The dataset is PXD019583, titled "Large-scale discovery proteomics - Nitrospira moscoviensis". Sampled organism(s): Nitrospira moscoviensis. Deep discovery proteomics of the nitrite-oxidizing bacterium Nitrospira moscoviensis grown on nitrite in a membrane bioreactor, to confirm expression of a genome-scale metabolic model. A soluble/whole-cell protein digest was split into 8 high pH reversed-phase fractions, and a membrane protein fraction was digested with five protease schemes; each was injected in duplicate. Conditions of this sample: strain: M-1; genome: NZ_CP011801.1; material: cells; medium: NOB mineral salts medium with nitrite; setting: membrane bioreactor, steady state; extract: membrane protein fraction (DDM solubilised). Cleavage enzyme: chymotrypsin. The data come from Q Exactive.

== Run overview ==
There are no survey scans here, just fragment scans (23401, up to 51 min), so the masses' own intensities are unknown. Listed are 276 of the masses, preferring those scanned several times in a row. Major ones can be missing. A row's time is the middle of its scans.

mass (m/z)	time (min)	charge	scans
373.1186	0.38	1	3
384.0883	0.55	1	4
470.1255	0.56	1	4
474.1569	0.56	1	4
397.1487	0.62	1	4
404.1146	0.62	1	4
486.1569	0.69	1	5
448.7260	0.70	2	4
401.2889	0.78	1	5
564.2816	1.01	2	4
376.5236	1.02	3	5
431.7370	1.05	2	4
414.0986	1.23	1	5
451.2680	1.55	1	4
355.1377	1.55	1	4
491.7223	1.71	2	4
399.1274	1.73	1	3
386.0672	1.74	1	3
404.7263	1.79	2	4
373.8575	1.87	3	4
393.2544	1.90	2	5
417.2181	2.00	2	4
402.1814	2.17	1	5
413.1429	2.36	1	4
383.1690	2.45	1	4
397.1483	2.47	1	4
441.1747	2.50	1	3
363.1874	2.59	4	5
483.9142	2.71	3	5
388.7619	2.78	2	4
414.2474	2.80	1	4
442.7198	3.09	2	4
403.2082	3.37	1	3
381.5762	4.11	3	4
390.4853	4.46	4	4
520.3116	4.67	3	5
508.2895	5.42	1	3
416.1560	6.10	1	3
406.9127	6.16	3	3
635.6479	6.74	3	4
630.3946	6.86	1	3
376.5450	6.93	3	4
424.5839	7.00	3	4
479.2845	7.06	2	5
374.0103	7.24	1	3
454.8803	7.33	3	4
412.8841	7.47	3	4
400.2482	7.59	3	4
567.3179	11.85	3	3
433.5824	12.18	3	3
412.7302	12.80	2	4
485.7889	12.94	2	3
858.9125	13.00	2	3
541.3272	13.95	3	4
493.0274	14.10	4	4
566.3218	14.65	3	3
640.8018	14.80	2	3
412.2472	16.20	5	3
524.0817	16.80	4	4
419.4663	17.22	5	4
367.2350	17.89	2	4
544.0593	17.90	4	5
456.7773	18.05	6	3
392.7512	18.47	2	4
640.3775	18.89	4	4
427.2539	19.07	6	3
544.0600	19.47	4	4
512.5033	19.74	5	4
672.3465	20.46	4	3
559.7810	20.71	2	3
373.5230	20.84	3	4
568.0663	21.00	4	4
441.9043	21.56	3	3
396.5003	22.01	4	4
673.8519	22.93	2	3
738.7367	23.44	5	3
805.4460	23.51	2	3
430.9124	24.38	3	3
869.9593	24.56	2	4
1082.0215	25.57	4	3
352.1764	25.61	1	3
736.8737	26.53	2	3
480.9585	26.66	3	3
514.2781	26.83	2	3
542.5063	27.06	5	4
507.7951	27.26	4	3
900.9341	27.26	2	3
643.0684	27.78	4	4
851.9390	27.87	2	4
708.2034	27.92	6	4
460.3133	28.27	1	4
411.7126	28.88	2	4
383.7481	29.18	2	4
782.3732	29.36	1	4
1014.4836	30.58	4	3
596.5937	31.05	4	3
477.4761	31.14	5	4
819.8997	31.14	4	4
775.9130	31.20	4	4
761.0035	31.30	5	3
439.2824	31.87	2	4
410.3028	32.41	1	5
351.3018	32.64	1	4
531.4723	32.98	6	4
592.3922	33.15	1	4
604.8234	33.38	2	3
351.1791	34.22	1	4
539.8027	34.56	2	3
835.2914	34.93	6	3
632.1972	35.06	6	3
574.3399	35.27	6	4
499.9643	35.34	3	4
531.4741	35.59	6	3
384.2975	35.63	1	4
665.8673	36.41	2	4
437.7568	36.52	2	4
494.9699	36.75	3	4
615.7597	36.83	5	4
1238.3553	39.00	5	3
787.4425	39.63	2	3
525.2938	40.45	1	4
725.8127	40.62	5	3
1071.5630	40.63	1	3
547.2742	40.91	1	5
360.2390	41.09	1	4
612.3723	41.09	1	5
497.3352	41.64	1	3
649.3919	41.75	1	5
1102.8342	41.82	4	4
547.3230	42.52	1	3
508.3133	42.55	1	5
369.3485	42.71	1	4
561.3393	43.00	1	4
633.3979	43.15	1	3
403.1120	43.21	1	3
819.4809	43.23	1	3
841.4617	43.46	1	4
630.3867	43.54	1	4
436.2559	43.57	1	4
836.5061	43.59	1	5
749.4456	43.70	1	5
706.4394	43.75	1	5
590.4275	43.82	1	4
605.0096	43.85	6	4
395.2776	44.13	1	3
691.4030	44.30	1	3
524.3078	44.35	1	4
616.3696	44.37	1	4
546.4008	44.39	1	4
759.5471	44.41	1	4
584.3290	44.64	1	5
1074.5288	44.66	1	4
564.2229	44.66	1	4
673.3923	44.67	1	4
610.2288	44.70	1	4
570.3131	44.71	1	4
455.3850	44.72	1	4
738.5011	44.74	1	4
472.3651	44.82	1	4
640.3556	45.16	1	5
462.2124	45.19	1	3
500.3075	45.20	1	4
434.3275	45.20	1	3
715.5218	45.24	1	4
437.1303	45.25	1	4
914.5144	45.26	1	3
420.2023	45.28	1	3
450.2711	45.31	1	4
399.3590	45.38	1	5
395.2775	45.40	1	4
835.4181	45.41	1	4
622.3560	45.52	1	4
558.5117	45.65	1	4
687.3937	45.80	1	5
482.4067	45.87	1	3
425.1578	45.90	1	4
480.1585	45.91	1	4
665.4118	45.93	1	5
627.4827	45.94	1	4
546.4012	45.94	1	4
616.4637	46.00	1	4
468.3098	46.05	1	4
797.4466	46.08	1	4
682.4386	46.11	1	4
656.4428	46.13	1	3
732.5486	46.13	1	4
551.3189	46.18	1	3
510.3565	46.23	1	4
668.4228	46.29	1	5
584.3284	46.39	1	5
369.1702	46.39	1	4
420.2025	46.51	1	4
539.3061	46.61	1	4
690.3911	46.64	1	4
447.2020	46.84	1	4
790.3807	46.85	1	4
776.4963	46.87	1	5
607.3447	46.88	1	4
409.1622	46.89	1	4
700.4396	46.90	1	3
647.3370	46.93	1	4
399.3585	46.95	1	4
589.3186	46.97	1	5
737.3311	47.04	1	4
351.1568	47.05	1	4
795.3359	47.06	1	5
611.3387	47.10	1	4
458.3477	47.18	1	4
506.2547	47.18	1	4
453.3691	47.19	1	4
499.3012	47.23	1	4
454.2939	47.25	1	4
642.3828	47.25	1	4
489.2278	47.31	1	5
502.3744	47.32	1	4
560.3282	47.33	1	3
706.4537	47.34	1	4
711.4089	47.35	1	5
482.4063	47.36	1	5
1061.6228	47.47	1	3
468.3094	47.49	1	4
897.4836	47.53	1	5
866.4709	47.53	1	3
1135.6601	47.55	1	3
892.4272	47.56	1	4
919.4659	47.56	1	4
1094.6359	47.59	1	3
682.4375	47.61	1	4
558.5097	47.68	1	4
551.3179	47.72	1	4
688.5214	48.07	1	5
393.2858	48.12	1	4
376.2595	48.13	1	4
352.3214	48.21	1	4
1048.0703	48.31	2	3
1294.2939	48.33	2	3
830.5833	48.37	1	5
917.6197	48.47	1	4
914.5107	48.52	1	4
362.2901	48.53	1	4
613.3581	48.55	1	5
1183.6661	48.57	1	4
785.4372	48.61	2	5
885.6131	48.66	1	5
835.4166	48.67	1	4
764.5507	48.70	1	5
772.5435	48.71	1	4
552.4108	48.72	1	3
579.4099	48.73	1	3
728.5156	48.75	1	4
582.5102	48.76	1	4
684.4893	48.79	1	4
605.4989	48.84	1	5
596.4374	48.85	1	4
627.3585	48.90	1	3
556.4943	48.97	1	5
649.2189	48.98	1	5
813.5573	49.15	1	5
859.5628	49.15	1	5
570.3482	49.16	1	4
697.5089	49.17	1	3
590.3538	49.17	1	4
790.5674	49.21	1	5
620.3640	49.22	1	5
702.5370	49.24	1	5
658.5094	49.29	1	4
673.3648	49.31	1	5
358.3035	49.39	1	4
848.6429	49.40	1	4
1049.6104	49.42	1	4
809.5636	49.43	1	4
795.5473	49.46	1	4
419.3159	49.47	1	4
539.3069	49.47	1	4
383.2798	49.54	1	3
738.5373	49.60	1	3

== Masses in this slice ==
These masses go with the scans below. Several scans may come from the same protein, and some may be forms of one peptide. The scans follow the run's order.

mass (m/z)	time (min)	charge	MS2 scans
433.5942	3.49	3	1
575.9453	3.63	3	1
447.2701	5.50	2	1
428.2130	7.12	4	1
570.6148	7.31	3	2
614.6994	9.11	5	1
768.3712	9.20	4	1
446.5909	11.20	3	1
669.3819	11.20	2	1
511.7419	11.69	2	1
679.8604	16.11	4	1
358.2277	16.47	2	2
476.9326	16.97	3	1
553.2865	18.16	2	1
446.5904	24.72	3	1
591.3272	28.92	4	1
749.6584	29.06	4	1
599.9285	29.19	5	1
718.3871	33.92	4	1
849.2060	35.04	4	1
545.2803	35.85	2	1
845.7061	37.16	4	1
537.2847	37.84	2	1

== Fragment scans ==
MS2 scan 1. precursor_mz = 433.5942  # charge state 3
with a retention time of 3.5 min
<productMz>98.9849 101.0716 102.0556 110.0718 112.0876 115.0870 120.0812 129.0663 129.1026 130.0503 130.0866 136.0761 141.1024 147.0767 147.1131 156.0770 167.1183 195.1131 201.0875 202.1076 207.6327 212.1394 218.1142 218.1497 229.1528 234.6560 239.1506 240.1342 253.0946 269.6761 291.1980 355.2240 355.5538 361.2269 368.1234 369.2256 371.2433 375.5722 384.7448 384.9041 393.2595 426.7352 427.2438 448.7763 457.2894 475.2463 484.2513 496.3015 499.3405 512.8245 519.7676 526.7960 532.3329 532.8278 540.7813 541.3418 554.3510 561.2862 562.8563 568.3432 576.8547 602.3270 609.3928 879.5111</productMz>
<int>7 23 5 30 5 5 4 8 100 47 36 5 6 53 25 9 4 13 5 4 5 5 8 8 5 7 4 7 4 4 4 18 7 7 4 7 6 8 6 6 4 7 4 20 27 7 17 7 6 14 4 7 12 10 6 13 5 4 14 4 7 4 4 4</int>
Fragment matches: y1 (147.0767) | y2 (218.1142) | y6 (602.3270) | b3++ (207.6327) | b7++ (384.7448) | b8++ (448.7763) | b9++ (512.8245) | b11++ (576.8547) | y1-H2O (129.0663) | y1-NH3 (130.0503) | y2-NH3 (201.0875) | b4-NH3 (496.3015) | b8-NH3 (879.5111) | b10-H2O++ (532.3329) | b11-NH3++ (568.3432) | imm Q (101.0716) | imm R-NH3 (112.0876)
Proposed sequence: TRRVIAAQKGAQ
Assignment confidence: 99%
Next best: none close
Source protein: S-methyl-5'-thioadenosine phosphorylase (mtnP, A0A0K2GHH8)

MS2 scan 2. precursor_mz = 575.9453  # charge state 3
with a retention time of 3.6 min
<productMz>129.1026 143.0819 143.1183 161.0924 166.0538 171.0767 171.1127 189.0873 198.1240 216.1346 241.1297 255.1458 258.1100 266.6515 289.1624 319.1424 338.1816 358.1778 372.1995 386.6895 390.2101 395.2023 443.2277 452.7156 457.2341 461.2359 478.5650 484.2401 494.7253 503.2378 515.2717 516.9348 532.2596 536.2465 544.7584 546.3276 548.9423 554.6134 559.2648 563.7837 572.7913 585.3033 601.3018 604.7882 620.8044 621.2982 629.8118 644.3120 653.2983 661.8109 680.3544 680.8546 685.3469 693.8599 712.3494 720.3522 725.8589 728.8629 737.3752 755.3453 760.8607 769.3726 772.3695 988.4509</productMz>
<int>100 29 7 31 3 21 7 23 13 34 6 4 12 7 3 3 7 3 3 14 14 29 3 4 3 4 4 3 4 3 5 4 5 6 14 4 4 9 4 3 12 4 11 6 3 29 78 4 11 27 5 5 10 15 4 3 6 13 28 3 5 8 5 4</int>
Fragment matches: y2 (289.1624) | y4++ (266.6515) | y6++ (395.2023) | y7++ (452.7156) | y8++ (503.2378) | y11++ (661.8109) | y12++ (725.8589) | y12+++ (484.2401) | y13++ (769.3726) | b2 (189.0873) | b5 (461.2359) | y4-NH3 (515.2717) | y5-NH3 (644.3120) | y6-NH3 (772.3695) | y6-NH3++ (386.6895) | y8-NH3 (988.4509) | y8-NH3++ (494.7253) | y11-CH4SO++ (629.8118) | y11-NH3++ (653.2983) | y12-CH4SO++ (693.8599) | y13-CH4SO++ (737.3752) | y13-NH3++ (760.8607) | b2-H2O (171.0767) | b3-H2O (258.1100) | b5-H2O (443.2277) | a2 (161.0924) | prec-CH4SO+++ (554.6134)
Proposed sequence: STSKGIM(+15.99)TDQESRRN
Assignment confidence: 99%
Next best: none close
Source protein: Small ribosomal subunit protein uS8 (rpsH, A0A0K2G9M0)

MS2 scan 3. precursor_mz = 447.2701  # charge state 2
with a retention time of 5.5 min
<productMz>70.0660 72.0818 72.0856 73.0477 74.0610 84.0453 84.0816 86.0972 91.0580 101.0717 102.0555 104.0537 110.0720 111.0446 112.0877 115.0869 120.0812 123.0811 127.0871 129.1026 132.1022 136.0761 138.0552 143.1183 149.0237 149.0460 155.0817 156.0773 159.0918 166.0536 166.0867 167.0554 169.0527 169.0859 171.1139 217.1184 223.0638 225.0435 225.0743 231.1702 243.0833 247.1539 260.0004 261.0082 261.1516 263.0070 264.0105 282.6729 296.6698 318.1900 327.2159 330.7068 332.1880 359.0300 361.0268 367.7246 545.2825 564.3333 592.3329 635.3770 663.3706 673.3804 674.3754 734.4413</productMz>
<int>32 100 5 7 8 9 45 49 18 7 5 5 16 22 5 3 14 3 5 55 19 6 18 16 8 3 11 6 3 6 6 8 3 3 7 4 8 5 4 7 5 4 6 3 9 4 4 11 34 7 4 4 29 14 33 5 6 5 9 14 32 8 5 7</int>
Fragment matches: y1 (132.1022) | y2 (231.1702) | b2 (171.1139) | b3 (327.2159) | b5++ (261.1516) | b6 (592.3329) | b6++ (296.6698) | b7 (663.3706) | b7++ (332.1880) | a2 (143.1183) | a7 (635.3770) | imm V (72.0818) | imm L/I (86.0972) | imm H (110.0720) | imm R-NH3 (112.0877)
Proposed sequence: AVRHGAAVL
Assignment confidence: 70%
Next best: GIRHGAAVL - 25%
The evidence is split between these peptides.
Source protein: Cation efflux system protein CzcA (czcA, A0A0K2GDU9), if the peptide is right

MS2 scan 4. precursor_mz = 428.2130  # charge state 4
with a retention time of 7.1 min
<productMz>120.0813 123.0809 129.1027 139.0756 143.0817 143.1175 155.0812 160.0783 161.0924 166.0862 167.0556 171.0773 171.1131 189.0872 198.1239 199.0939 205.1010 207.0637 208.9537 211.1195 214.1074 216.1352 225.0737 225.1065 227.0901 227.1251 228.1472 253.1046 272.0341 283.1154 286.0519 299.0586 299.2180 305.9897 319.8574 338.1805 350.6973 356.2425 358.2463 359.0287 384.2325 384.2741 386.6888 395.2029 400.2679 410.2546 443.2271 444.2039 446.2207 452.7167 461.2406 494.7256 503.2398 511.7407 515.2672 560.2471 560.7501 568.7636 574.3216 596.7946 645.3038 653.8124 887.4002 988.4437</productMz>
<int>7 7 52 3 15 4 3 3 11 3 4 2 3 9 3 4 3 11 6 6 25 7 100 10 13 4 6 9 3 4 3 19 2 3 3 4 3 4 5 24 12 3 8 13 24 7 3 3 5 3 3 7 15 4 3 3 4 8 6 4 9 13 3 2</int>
Compared with scan 2, this peptide measures about 15.99 Da lighter. The peaks in common include that scan's b2, b5, y6++, y7++ and y8++. Shifted by that mass, divided by the ion's charge: that scan's y11++ to 653.8124.
Fragment matches: y6++ (395.2029) | y7++ (452.7167) | y8++ (503.2398) | y9++ (568.7636) | y11++ (653.8124) | b2 (189.0872) | b5 (461.2406) | b6 (574.3216) | y4-NH3 (515.2672) | y6-NH3++ (386.6888) | y7-NH3 (887.4002) | y8-NH3 (988.4437) | y8-NH3++ (494.7256) | y9-NH3++ (560.2471) | y11-NH3++ (645.3038) | b2-H2O (171.0773) | b5-H2O (443.2271) | a2 (161.0924) | y9-NH3++ iso1 (560.7501)
Proposed sequence: STSKGIMTDQESRRN
Assignment confidence: 99%
Next best: none close
Source protein: Small ribosomal subunit protein uS8 (rpsH, A0A0K2G9M0)

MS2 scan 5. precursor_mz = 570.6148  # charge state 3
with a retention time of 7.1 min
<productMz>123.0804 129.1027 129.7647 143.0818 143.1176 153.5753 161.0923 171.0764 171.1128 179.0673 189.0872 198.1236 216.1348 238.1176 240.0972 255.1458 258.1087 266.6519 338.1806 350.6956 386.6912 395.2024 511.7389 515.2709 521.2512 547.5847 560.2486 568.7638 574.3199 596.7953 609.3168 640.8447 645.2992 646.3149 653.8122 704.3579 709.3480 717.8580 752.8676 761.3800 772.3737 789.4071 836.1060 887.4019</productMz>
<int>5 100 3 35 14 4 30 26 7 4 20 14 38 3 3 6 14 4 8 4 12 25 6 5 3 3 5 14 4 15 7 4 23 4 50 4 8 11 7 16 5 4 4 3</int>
Same neutral mass as scan 4, in a different charge state and at about the same time. The peaks in common include that scan's b2, b6, y6++, y9++ and y11++.
Fragment matches: y4++ (266.6519) | y6++ (395.2024) | y9++ (568.7638) | y11++ (653.8122) | y12++ (717.8580) | y13++ (761.3800) | b2 (189.0872) | b6 (574.3199) | y4-NH3 (515.2709) | y6-NH3 (772.3737) | y6-NH3++ (386.6912) | y7-NH3 (887.4019) | y9-NH3++ (560.2486) | y11-NH3++ (645.2992) | y12-NH3++ (709.3480) | y13-NH3++ (752.8676) | b2-H2O (171.0764) | b3-H2O (258.1087) | a2 (161.0923) | int(GI-CO) (143.1176) | int(GI) (171.1128) | int(SK-H2O) (198.1236) | int(SK) (216.1348)
Proposed sequence: STSKGIMTDQESRRN
Assignment confidence: 90%
Next best: none close
Source protein: Small ribosomal subunit protein uS8 (rpsH, A0A0K2G9M0)

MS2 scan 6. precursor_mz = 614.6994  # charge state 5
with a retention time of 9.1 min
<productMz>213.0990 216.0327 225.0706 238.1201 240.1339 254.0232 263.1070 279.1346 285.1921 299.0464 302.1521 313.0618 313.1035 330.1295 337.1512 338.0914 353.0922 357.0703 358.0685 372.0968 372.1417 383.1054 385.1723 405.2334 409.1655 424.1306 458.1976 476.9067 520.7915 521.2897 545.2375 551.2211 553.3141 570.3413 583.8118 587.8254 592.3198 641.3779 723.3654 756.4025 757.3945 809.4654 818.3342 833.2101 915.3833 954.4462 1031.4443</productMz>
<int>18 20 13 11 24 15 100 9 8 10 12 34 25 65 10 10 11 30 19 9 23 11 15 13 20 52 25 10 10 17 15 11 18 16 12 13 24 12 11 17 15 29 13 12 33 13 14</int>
Fragment matches: y2 (213.0990) | y5 (458.1976) | y6 (545.2375) | y9 (818.3342) | y10 (915.3833) | b5 (570.3413) | b8 (809.4654) | b8++ (405.2334) | b2-NH3 (240.1339) | b5-NH3 (553.3141) | int(PATD) (385.1723)
Proposed sequence: KQKNAPAAPAPATDQPKTDSHPSGESSSAGH
Assignment confidence: 60%
Next best: none close
Source protein: Protein-export membrane protein SecG (secG, A0A0K2G8Z0), if the peptide is right

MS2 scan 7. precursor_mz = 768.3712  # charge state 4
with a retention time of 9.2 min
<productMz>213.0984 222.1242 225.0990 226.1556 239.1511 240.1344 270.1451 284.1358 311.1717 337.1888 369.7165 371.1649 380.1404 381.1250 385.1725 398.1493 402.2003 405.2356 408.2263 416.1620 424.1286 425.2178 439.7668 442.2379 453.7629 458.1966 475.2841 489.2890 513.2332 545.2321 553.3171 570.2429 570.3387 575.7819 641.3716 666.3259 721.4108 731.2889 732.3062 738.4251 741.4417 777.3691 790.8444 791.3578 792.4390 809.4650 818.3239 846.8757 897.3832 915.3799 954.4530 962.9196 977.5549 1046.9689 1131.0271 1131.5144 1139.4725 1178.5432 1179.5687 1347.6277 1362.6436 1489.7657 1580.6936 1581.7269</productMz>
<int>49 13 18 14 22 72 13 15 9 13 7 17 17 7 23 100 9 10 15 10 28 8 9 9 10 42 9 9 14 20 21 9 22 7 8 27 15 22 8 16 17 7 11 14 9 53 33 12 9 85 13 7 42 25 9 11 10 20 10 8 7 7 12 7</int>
Fragment matches: y2 (213.0984) | y3 (284.1358) | y4 (371.1649) | y5 (458.1966) | y6 (545.2321) | y8 (731.2889) | y9 (818.3239) | y10 (915.3799) | y12 (1139.4725) | y12++ (570.2429) | y16 (1580.6936) | y16++ (790.8444) | y19++ (962.9196) | y21++ (1046.9689) | b5 (570.3387) | b7 (738.4251) | b7++ (369.7165) | b8 (809.4650) | b8++ (405.2356) | b9++ (453.7629) | b10 (977.5549) | b15 (1489.7657) | y10-H2O (897.3832) | b2-H2O (239.1511) | b2-NH3 (240.1344) | b5-NH3 (553.3171) | b8-NH3 (792.4390) | int(SH) (225.0990) | int(PK) (226.1556) | int(PAT) (270.1451) | int(APAA) (311.1717) | int(PAAP) (337.1888) | int(PATD) (385.1725) | int(PAAPA) (408.2263) | int(QKNA) (442.2379) | int(PATDQ) (513.2332) | int(PKTDSH) (666.3259)
Proposed sequence: KQKNAPAAPAPATDQPKTDSHPSGESSSAGH picked at isotope +1
Assignment confidence: 99%
Next best: none close
Source protein: Protein-export membrane protein SecG (secG, A0A0K2G8Z0)

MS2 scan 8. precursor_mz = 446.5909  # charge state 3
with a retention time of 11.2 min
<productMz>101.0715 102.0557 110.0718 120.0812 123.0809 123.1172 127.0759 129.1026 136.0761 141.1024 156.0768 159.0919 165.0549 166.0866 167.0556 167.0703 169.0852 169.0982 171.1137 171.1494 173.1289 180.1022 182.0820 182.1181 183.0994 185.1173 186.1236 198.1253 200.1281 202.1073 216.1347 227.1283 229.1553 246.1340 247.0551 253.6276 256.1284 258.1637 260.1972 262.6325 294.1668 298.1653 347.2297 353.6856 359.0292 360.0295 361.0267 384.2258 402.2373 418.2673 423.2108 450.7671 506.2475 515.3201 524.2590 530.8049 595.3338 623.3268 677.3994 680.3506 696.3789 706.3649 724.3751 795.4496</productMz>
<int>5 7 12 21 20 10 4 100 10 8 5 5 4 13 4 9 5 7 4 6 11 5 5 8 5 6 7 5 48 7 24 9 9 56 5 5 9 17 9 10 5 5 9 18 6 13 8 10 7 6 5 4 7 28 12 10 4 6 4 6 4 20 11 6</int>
Fragment matches: y2 (260.1972) | y3 (347.2297) | y4 (418.2673) | y5 (515.3201) | y5++ (258.1637) | b2 (294.1668) | b3 (423.2108) | b4 (524.2590) | b4++ (262.6325) | b5 (623.3268) | b6 (724.3751) | b4-H2O (506.2475) | b4-H2O++ (253.6276) | b6-H2O (706.3649) | b6-H2O++ (353.6856) | a5 (595.3338) | a6 (696.3789) | int(PAS) (256.1284) | int(PASK) (384.2258) | imm E (102.0557) | imm H (110.0718)
Proposed sequence: RHETVTVPASKL
Assignment confidence: 99%
Next best: none close
Source protein: Small ribosomal subunit protein uS8 (rpsH, A0A0K2G9M0)

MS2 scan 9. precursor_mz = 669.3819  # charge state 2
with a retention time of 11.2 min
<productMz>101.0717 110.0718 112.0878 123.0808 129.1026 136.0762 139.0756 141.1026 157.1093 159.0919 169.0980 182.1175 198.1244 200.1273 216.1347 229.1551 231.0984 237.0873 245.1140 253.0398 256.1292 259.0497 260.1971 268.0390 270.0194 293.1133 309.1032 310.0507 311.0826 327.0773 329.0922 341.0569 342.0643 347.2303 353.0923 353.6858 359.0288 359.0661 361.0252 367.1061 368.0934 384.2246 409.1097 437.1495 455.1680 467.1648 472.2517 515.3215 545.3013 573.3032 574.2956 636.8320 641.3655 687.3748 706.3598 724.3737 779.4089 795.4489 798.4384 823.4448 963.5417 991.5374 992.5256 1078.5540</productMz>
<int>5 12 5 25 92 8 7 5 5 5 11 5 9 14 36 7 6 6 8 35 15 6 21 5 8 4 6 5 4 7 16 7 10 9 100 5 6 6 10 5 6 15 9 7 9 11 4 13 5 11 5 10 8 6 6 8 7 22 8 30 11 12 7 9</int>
The same neutral mass as scan 8, at another charge and at about the same time. Recurring here: that scan's b6, y2, y3 and y5.
Fragment matches: y2 (260.1971) | y3 (347.2303) | y5 (515.3215) | b6 (724.3737) | b7 (823.4448) | b9 (991.5374) | b10 (1078.5540) | b6-H2O (706.3598) | b6-H2O++ (353.6858) | a7 (795.4489) | a9 (963.5417) | imm H (110.0718) | imm R-NH3 (112.0878)
Proposed sequence: RHETVTVPASKL
Assignment confidence: 85%
Next best: none close
Source protein: Small ribosomal subunit protein uS8 (rpsH, A0A0K2G9M0)

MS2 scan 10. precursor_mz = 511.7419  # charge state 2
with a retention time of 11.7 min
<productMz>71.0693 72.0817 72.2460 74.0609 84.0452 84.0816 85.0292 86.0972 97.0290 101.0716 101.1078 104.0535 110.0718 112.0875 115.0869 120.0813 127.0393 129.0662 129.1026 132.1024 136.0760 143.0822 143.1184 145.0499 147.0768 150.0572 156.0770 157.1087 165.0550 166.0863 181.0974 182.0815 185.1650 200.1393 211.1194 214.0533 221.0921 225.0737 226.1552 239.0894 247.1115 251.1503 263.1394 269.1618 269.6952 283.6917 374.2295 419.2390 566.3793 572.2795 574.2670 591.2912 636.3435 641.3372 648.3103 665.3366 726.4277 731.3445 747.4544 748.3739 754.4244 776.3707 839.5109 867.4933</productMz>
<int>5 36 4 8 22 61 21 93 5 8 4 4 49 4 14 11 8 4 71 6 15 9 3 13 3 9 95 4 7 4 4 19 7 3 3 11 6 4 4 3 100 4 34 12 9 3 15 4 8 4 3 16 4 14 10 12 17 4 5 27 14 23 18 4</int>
Fragment matches: y1 (150.0572) | y2 (247.1115) | b3 (419.2390) | b5 (591.2912) | b6 (648.3103) | b7 (776.3707) | b5-NH3 (574.2670) | a7 (748.3739) | imm V (72.0817) | imm Q-NH3 (84.0452) | imm Q (101.0716) | imm M (104.0535) | imm R-NH3 (112.0875) | imm Y (136.0760)
Proposed sequence: RYVGDGQPM
Assignment confidence: 99%
Next best: none close
Source protein: Small ribosomal subunit protein uS8 (rpsH, A0A0K2G9M0)

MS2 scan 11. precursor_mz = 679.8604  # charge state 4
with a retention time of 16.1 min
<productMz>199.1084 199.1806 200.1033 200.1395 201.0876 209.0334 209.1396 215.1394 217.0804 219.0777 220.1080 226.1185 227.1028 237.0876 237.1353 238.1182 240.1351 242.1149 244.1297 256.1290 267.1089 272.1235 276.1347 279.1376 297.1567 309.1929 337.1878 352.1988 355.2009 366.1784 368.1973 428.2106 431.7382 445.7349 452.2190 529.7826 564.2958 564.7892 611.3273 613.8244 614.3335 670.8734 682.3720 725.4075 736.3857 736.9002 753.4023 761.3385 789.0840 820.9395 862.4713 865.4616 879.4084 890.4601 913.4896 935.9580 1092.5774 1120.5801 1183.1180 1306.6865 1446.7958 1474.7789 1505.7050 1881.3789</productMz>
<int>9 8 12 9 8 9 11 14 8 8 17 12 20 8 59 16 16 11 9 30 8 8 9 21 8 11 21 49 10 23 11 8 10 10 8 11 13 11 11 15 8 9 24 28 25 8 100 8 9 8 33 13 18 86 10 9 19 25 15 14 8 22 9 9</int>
Fragment matches: y3 (352.1988) | y14++ (736.3857) | y18++ (913.4896) | b3 (200.1033) | b7 (611.3273) | b9 (753.4023) | b10 (890.4601) | b10++ (445.7349) | b12++ (529.7826) | y2-H2O (237.1353) | y12-H2O++ (614.3335) | b9-H2O++ (368.1973) | b13-H2O++ (564.2958) | b14-H2O++ (613.8244) | a9 (725.4075) | a10 (862.4713) | int(PSA-H2O) (238.1182) | int(PSA) (256.1290) | int(AEA) (272.1235) | int(AQP) (297.1567) | int(PASV) (355.2009)
Proposed sequence: AGARPSAAAHPASVPELRPAEAGAQPVH picked at isotope +1
Assignment confidence: 90%
Next best: none close
Source protein: Cation efflux system protein CzcA (czcA, A0A0K2GDU9)

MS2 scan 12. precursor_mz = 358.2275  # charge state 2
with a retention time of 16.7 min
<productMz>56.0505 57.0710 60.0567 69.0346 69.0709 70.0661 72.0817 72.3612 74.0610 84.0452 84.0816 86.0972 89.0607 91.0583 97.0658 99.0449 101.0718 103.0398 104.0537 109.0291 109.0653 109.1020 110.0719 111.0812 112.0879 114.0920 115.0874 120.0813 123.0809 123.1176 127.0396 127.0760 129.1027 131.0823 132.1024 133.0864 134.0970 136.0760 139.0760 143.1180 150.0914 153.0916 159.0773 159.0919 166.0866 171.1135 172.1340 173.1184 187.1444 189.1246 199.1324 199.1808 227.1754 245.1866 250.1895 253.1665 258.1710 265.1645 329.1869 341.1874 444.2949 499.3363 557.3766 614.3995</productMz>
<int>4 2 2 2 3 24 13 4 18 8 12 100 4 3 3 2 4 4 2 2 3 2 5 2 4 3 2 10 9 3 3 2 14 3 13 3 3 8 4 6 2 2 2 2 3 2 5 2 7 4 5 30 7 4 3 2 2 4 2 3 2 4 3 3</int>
Fragment matches: y1 (132.1024) | y2 (189.1246) | y4 (444.2949) | y5 (557.3766) | y6 (614.3995) | b2 (159.0773) | y1-H2O (114.0920) | y2-H2O (171.1135) | a1 (74.0610) | a2 (131.0823) | imm V (72.0817) | imm L/I (86.0972) | imm R-NH3 (112.0879)
Proposed sequence: TGIRVGL
Assignment confidence: 85%
Next best: none close
Source protein: Putative Peptidase M22 (NITMOv2_1467, A0A0K2GAI9)

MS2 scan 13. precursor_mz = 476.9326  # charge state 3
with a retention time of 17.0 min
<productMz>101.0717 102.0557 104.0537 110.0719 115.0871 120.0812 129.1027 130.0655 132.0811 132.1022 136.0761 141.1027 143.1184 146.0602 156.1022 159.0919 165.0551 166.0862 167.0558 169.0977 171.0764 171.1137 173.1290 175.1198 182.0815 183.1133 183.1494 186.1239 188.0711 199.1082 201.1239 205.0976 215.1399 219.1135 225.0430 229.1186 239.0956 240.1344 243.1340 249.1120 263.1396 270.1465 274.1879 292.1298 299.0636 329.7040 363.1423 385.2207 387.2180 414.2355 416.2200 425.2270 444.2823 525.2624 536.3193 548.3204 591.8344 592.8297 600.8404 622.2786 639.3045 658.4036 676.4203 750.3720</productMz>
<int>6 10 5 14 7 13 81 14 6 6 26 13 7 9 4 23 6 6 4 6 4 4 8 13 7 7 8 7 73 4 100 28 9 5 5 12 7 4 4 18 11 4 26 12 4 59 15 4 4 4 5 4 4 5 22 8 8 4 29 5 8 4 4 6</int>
Fragment matches: y1 (175.1198) | y2 (274.1879) | y5 (658.4036) | y5++ (329.7040) | y6++ (387.2180) | y9++ (536.3193) | y10++ (600.8404) | b2 (229.1186) | y3-H2O (385.2207) | y10-H2O++ (591.8344) | a2 (201.1239) | int(GLKD) (414.2355) | imm E (102.0557)
Proposed sequence: DIEGLKDVREVR
Assignment confidence: 99%
Next best: none close
Source protein: S-methyl-5'-thioadenosine phosphorylase (mtnP, A0A0K2GHH8)

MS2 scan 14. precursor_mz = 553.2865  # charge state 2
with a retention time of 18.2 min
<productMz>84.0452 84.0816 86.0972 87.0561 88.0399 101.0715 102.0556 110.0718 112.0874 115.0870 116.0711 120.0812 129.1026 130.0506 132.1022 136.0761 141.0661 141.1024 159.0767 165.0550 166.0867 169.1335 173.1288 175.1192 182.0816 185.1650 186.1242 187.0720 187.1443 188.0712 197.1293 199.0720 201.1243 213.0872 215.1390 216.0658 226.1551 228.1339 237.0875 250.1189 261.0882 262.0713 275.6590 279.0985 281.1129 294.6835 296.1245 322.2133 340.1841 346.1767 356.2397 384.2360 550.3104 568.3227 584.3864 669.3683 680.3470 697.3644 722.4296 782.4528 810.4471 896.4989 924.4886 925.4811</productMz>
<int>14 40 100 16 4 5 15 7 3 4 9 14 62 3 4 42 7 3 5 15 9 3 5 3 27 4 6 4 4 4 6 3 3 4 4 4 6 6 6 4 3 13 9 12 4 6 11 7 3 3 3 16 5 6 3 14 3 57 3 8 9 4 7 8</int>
Fragment matches: y1 (182.0816) | y2 (296.1245) | b3 (384.2360) | b5 (568.3227) | b6 (697.3644) | b7 (810.4471) | b8 (924.4886) | y2-NH3 (279.0985) | b5-H2O (550.3104) | b5-H2O++ (275.6590) | b6-H2O++ (340.1841) | a3 (356.2397) | a6 (669.3683) | a7 (782.4528) | a8 (896.4989) | int(LN) (228.1339) | imm E-H2O (84.0452) | imm L/I (86.0972) | imm N (87.0561) | imm E (102.0556) | imm R-NH3 (112.0874) | imm Y (136.0761)
Proposed sequence: RLNPSEINY
Assignment confidence: 99%
Next best: none close
Source protein: S-methyl-5'-thioadenosine phosphorylase (mtnP, A0A0K2GHH8)

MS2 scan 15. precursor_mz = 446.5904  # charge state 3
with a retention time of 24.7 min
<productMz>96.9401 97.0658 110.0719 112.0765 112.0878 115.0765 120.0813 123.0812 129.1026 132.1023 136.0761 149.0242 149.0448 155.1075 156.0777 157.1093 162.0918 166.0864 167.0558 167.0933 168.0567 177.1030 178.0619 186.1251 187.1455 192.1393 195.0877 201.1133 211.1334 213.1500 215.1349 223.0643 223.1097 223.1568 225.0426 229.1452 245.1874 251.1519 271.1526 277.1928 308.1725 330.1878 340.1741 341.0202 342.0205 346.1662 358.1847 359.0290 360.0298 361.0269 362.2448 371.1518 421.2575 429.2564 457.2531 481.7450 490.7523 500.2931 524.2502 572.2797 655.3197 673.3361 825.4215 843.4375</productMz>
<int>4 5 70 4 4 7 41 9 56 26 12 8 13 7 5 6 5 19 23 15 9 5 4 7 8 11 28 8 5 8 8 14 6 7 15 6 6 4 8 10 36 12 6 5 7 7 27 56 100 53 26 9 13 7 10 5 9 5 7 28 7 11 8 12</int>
Fragment matches: y1 (132.1023) | y2 (245.1874) | b2 (271.1526) | b3 (358.1847) | b4 (457.2531) | b5 (572.2797) | b6 (673.3361) | b8 (843.4375) | b9++ (490.7523) | b3-H2O (340.1741) | b6-H2O (655.3197) | b8-H2O (825.4215) | b9-H2O++ (481.7450) | a3 (330.1878) | a4 (429.2564) | int(IGH) (308.1725) | int(IGHI) (421.2575) | imm H (110.0719) | imm R-NH3 (112.0878)
Proposed sequence: RNSVDTIGHILL
Assignment confidence: 99%
Next best: none close
Source protein: Cation efflux system protein CzcA (czcA, A0A0K2GDU9)

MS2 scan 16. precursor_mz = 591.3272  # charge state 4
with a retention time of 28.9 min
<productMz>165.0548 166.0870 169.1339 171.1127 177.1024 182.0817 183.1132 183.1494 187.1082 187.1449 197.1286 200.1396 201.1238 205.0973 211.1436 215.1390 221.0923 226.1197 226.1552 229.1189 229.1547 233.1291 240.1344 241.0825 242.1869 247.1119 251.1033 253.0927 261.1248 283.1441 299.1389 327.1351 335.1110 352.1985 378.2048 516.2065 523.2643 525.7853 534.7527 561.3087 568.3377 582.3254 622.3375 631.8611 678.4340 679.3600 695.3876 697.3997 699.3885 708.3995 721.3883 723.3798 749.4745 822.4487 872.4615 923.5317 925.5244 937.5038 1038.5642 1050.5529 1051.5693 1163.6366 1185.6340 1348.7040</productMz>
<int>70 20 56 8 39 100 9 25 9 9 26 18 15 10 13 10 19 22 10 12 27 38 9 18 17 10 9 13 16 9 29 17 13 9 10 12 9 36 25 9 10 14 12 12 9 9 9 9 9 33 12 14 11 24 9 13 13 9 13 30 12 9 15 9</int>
Fragment matches: y1 (182.0817) | y3 (378.2048) | b2 (242.1869) | b6 (708.3995) | b9 (1050.5529) | b9++ (525.7853) | b10 (1163.6366) | b10++ (582.3254) | b11++ (631.8611) | int(TLH) (352.1985)
Proposed sequence: IKTLHDVENIVVKEAHGTPVY
Assignment confidence: 90%
Next best: none close
Source protein: Cation efflux system protein CzcA (czcA, A0A0K2GDU9)

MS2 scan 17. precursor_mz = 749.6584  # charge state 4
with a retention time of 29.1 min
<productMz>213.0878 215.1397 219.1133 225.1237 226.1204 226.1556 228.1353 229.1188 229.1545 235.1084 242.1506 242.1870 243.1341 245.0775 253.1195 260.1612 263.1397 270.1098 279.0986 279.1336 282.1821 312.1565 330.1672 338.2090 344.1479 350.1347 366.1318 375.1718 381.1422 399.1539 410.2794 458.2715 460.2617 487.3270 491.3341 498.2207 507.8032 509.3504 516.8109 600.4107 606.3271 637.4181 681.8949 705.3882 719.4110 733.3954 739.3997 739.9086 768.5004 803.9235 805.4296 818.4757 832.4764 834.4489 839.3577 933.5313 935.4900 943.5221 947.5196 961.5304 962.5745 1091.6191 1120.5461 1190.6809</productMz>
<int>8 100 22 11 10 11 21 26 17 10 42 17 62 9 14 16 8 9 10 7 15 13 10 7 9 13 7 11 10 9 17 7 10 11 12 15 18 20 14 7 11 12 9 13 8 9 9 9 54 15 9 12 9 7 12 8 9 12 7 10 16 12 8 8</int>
Fragment matches: y2 (260.1612) | y4 (487.3270) | y5 (600.4107) | y7 (768.5004) | y9 (962.5745) | y10 (1091.6191) | y11 (1190.6809) | y13++ (681.8949) | y14++ (739.3997) | y15++ (803.9235) | y20+++ (733.3954) | b2 (243.1341) | b8 (961.5304) | y2-H2O (242.1506) | b2-H2O (225.1237) | b3-H2O (338.2090) | b8-H2O (943.5221) | a2 (215.1397) | int(PAL) (282.1821) | int(VET-H2O) (312.1565) | int(VET) (330.1672) | int(VED) (344.1479) | int(EGY) (350.1347) | int(PALK) (410.2794)
Proposed sequence: EILKKEGYVETVEDATVEGHPALKVQL
Assignment confidence: 99%
Next best: none close
Source protein: Small ribosomal subunit protein uS8 (rpsH, A0A0K2G9M0)

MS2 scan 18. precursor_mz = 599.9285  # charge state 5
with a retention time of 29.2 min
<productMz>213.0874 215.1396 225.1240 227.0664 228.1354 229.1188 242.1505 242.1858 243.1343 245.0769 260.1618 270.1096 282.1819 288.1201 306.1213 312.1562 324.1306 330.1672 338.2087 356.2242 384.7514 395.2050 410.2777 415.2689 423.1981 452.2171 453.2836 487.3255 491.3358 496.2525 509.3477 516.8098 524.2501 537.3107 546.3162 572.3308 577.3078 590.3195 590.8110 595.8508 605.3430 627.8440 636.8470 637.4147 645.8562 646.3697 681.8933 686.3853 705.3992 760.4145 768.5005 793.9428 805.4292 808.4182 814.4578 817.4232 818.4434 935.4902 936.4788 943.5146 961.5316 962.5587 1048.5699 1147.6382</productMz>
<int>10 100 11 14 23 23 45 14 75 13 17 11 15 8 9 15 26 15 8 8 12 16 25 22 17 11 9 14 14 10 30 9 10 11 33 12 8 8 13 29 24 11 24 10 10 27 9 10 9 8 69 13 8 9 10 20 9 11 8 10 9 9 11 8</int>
The same neutral mass as scan 17, in a different charge state and at about the same time. The peaks in common include scan 17's b2, b8, y2, y4, y7 and y13++.
Fragment matches: y2 (260.1618) | y4 (487.3255) | y7 (768.5005) | y7++ (384.7514) | y8++ (453.2836) | y10++ (546.3162) | y11++ (595.8508) | y12++ (646.3697) | y13++ (681.8933) | b2 (243.1343) | b8 (961.5316) | b11++ (645.8562) | b14++ (817.4232) | y2-H2O (242.1505) | y10-H2O++ (537.3107) | b2-H2O (225.1240) | b3-H2O (338.2087) | b11-H2O++ (636.8470) | b12-H2O++ (686.3853) | b14-H2O++ (808.4182) | a2 (215.1396) | int(ED-H2O) (227.0664) | int(VQ) (228.1354) | int(VE) (229.1188) | int(LK) (242.1858) | int(ED) (245.0769) | int(DAT-H2O) (270.1096) | int(PAL) (282.1819) | int(DAT) (288.1201) | int(EGH-H2O) (306.1213) | int(VET-H2O) (312.1562) | int(EGH) (324.1306) | int(VET) (330.1672) | int(PALK) (410.2777) | int(VEGH) (423.1981) | int(PALKV) (509.3477)
Proposed sequence: EILKKEGYVETVEDATVEGHPALKVQL
Assignment confidence: 90%
Next best: none close
Source protein: Small ribosomal subunit protein uS8 (rpsH, A0A0K2G9M0)

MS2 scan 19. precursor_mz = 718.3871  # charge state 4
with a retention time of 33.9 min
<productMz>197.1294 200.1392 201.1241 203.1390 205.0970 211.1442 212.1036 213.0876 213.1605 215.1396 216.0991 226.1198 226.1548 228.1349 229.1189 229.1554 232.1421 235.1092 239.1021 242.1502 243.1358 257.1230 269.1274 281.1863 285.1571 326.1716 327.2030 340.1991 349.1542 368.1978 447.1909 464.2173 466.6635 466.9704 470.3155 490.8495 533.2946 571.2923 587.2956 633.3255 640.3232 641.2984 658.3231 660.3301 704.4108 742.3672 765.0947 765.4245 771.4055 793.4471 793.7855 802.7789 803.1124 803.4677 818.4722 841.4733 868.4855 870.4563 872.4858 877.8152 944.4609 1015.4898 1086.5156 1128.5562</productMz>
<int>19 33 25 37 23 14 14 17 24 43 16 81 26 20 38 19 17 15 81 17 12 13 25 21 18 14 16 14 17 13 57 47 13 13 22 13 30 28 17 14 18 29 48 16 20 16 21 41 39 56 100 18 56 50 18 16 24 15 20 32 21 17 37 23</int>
Fragment matches: y2 (239.1021) | y4 (464.2173) | b5 (571.2923) | b6 (658.3231) | b7 (771.4055) | b8 (870.4563) | b10 (1128.5562) | b13++ (742.3672) | b20+++ (765.0947) | b21+++ (802.7789) | b23+++ (877.8152) | y3-H2O (349.1542) | y4-NH3 (447.1909) | b6-NH3 (641.2984) | b20+++ iso1 (765.4245) | b21+++ iso1 (803.1124)
Proposed sequence: GRDIESIVEEAQRKIGRQVQLPQGY picked at isotope +1
Assignment confidence: 30%
Next best: GRDIESIVEEAQRKIGRQVQ(+0.98)LPQGY - 25%; GRDIESIVEEAQRKIGRQ(+0.98)VQLPQGY - 20%; GRDIESIVEEAQ(+0.98)RKIGRQVQLPQGY - 15%
The extra dalton could be deamidation or an isotope peak.
Source protein: Cation efflux system protein CzcA (czcA, A0A0K2GDU9)

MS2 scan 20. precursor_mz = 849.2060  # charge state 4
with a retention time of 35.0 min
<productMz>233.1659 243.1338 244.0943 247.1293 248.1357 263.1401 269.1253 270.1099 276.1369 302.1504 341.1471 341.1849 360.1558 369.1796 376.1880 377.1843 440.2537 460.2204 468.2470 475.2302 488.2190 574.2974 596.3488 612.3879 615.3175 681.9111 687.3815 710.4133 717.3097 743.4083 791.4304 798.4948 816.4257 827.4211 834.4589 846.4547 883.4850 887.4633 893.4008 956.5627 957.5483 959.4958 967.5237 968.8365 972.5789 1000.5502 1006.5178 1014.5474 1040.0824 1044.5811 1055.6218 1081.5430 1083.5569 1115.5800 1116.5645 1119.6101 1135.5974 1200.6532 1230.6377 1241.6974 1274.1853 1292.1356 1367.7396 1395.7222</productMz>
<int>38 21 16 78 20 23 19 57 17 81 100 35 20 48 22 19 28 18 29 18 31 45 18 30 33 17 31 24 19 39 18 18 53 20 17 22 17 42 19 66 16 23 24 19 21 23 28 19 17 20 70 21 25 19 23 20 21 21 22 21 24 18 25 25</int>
Fragment matches: y2 (247.1293) | b6 (612.3879) | b8 (798.4948) | b10 (956.5627) | b11 (1055.6218) | b19-H2O++ (957.5483)
Proposed sequence: GVSRVISVSAVGSM(+15.99)KESIKPGDVVFPDQFIDL picked at isotope +1
Assignment confidence: 60%
Next best: none close
Source protein: S-methyl-5'-thioadenosine phosphorylase (mtnP, A0A0K2GHH8), if the peptide is right

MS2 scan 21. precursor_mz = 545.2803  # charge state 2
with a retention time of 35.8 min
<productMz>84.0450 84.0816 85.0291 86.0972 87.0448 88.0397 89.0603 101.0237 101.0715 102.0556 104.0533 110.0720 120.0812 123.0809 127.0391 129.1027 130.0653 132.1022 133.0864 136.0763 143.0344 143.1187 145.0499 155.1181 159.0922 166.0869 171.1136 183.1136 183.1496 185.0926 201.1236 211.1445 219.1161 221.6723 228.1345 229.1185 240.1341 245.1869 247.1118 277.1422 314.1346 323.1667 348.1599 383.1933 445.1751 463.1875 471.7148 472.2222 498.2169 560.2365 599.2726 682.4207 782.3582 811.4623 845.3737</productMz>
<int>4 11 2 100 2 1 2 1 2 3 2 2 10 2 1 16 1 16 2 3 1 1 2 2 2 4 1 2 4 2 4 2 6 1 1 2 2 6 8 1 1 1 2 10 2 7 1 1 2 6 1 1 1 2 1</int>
Fragment matches: y1 (132.1022) | y2 (245.1869) | b2 (247.1118) | b3 (348.1599) | b4 (463.1875) | b5 (560.2365) | b8 (845.3737) | b2-CH4SO (183.1136) | b4-H2O (445.1751) | a2 (219.1161) | int(IG-CO) (143.1187) | int(IG) (171.1136) | int(PI-CO) (183.1496) | int(VT) (201.1236) | int(PI) (211.1445) | int(DL) (229.1185) | int(TDP) (314.1346) | int(DPIG) (383.1933) | imm L/I (86.0972) | imm D (88.0397) | imm M (104.0533)
Proposed sequence: M(+15.99)VTDPIGDLL
Assignment confidence: 95%
Next best: none close
Source protein: Small ribosomal subunit protein uS8 (rpsH, A0A0K2G9M0)

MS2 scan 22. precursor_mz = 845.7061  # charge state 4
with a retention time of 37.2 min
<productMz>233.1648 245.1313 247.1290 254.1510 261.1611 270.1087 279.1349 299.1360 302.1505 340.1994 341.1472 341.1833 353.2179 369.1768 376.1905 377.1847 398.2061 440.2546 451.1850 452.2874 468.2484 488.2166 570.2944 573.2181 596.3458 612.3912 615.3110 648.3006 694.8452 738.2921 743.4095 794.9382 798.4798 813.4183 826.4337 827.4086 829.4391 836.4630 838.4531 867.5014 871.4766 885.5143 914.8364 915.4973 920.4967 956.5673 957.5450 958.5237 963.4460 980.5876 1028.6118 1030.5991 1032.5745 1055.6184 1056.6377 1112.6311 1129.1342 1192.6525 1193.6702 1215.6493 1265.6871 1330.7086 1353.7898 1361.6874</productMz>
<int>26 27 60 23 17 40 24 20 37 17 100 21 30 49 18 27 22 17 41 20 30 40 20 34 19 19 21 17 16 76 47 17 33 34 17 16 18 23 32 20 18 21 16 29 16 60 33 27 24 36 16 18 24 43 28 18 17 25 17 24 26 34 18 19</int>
Fragment matches: y2 (247.1290) | b6 (612.3912) | b8 (798.4798) | b9 (885.5143) | b10 (956.5673) | b11 (1055.6184) | b12 (1112.6311) | b14 (1330.7086) | b19++ (958.5237) | b25++ (1265.6871) | b27+++ (914.8364) | b9-H2O (867.5014) | b17-NH3++ (829.4391) | int(PGD) (270.1087) | int(PDQ) (341.1472) | int(PGDV) (369.1768) | int(KPGD) (398.2061) | int(PGDVV) (468.2484) | int(FPDQ) (488.2166) | int(PGDVVF) (615.3110)
Proposed sequence: GVSRVISVSAVGSMKESIKPGDVVFPDQFIDL picked at isotope +3
Assignment confidence: 90%
Next best: none close
Source protein: S-methyl-5'-thioadenosine phosphorylase (mtnP, A0A0K2GHH8)

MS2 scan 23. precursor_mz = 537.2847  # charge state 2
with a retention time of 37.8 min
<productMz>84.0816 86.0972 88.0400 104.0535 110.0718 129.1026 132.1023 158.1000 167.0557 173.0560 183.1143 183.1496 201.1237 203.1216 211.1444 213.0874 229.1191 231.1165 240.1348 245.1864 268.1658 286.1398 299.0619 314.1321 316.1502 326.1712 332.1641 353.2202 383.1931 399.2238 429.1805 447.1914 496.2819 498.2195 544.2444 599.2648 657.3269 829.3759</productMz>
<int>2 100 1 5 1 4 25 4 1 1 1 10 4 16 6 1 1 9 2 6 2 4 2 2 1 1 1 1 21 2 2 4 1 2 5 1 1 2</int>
Relative to scan 21, the neutral mass is about 15.99 Da lighter. Shared peaks include scan 21's y1 and y2. Shifted by that mass: scan 21's b2 to 231.1165, b3 to 332.1641, b4 to 447.1914, b5 to 544.2444, b8 to 829.3759.
Fragment matches: y1 (132.1023) | y2 (245.1864) | b2 (231.1165) | b3 (332.1641) | b4 (447.1914) | b5 (544.2444) | b6 (657.3269) | b8 (829.3759) | y4-H2O (399.2238) | b4-H2O (429.1805) | a2 (203.1216) | int(GD) (173.0560) | int(VT-H2O) (183.1143) | int(PI-CO) (183.1496) | int(VT) (201.1237) | int(PI) (211.1444) | int(DP) (213.0874) | int(DL) (229.1191) | int(PIG) (268.1658) | int(IGD) (286.1398) | int(VTD) (316.1502) | int(DPI) (326.1712) | int(DPIG) (383.1931) | imm L/I (86.0972) | imm D (88.0400) | imm M (104.0535)
Proposed sequence: MVTDPIGDLL
Assignment confidence: 95%
Next best: none close
Source protein: Small ribosomal subunit protein uS8 (rpsH, A0A0K2G9M0)

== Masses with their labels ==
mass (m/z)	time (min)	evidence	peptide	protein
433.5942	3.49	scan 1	TRRVIAAQKGAQ	mtnP
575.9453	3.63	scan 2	STSKGIM(+15.99)TDQESRRN	rpsH
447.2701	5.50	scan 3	AVRHGAAVL (uncertain)	czcA, if the peptide is right
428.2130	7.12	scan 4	STSKGIMTDQESRRN	rpsH
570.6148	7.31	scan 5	STSKGIMTDQESRRN	rpsH
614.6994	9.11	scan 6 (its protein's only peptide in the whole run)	KQKNAPAAPAPATDQPKTDSHPSGESSSAGH (uncertain)	secG, if the peptide is right (rests on one peptide)
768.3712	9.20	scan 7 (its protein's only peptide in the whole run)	KQKNAPAAPAPATDQPKTDSHPSGESSSAGH picked at isotope +1	secG (rests on one peptide)
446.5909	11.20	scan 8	RHETVTVPASKL	rpsH
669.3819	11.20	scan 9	RHETVTVPASKL	rpsH
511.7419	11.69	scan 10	RYVGDGQPM	rpsH
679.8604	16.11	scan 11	AGARPSAAAHPASVPELRPAEAGAQPVH picked at isotope +1	czcA
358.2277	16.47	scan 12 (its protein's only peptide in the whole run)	TGIRVGL	Putative Peptidase M22 (A0A0K2GAI9) (rests on one peptide)
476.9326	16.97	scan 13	DIEGLKDVREVR	mtnP
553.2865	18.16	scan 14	RLNPSEINY	mtnP
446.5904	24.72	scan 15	RNSVDTIGHILL	czcA
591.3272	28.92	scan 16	IKTLHDVENIVVKEAHGTPVY	czcA
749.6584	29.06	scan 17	EILKKEGYVETVEDATVEGHPALKVQL	rpsH
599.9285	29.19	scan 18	EILKKEGYVETVEDATVEGHPALKVQL	rpsH
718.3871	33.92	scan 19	GRDIESIVEEAQRKIGRQVQLPQGY picked at isotope +1 (uncertain)	czcA
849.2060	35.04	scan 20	GVSRVISVSAVGSM(+15.99)KESIKPGDVVFPDQFIDL picked at isotope +1 (uncertain)	mtnP, if the peptide is right
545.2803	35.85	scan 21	M(+15.99)VTDPIGDLL	rpsH
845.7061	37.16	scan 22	GVSRVISVSAVGSMKESIKPGDVVFPDQFIDL picked at isotope +3	mtnP
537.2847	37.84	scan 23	MVTDPIGDLL	rpsH

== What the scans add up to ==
- Scans 1, 13, 14 and 22: 4 peptides of S-methyl-5'-thioadenosine phosphorylase (mtnP, A0A0K2GHH8). These scans cover residues 22-33, 66-74, 85-116 and 288-299 of its 299 residues. Scan 20 may belong here too.
- Scans 2, 4, 5, 8, 9, 10, 17, 18, 21 and 23: 5 peptides of Small ribosomal subunit protein uS8 (rpsH, A0A0K2G9M0). These scans cover residues 1-10, 20-31, 37-72 and 106-120 of its 131 residues.
- Scans 11, 15, 16 and 19: 4 peptides of Cation efflux system protein CzcA (czcA, A0A0K2GDU9). These scans cover residues 244-264, 777-788, 830-854 and 1028-1055 of its 1055 residues. Scan 3 may belong here too.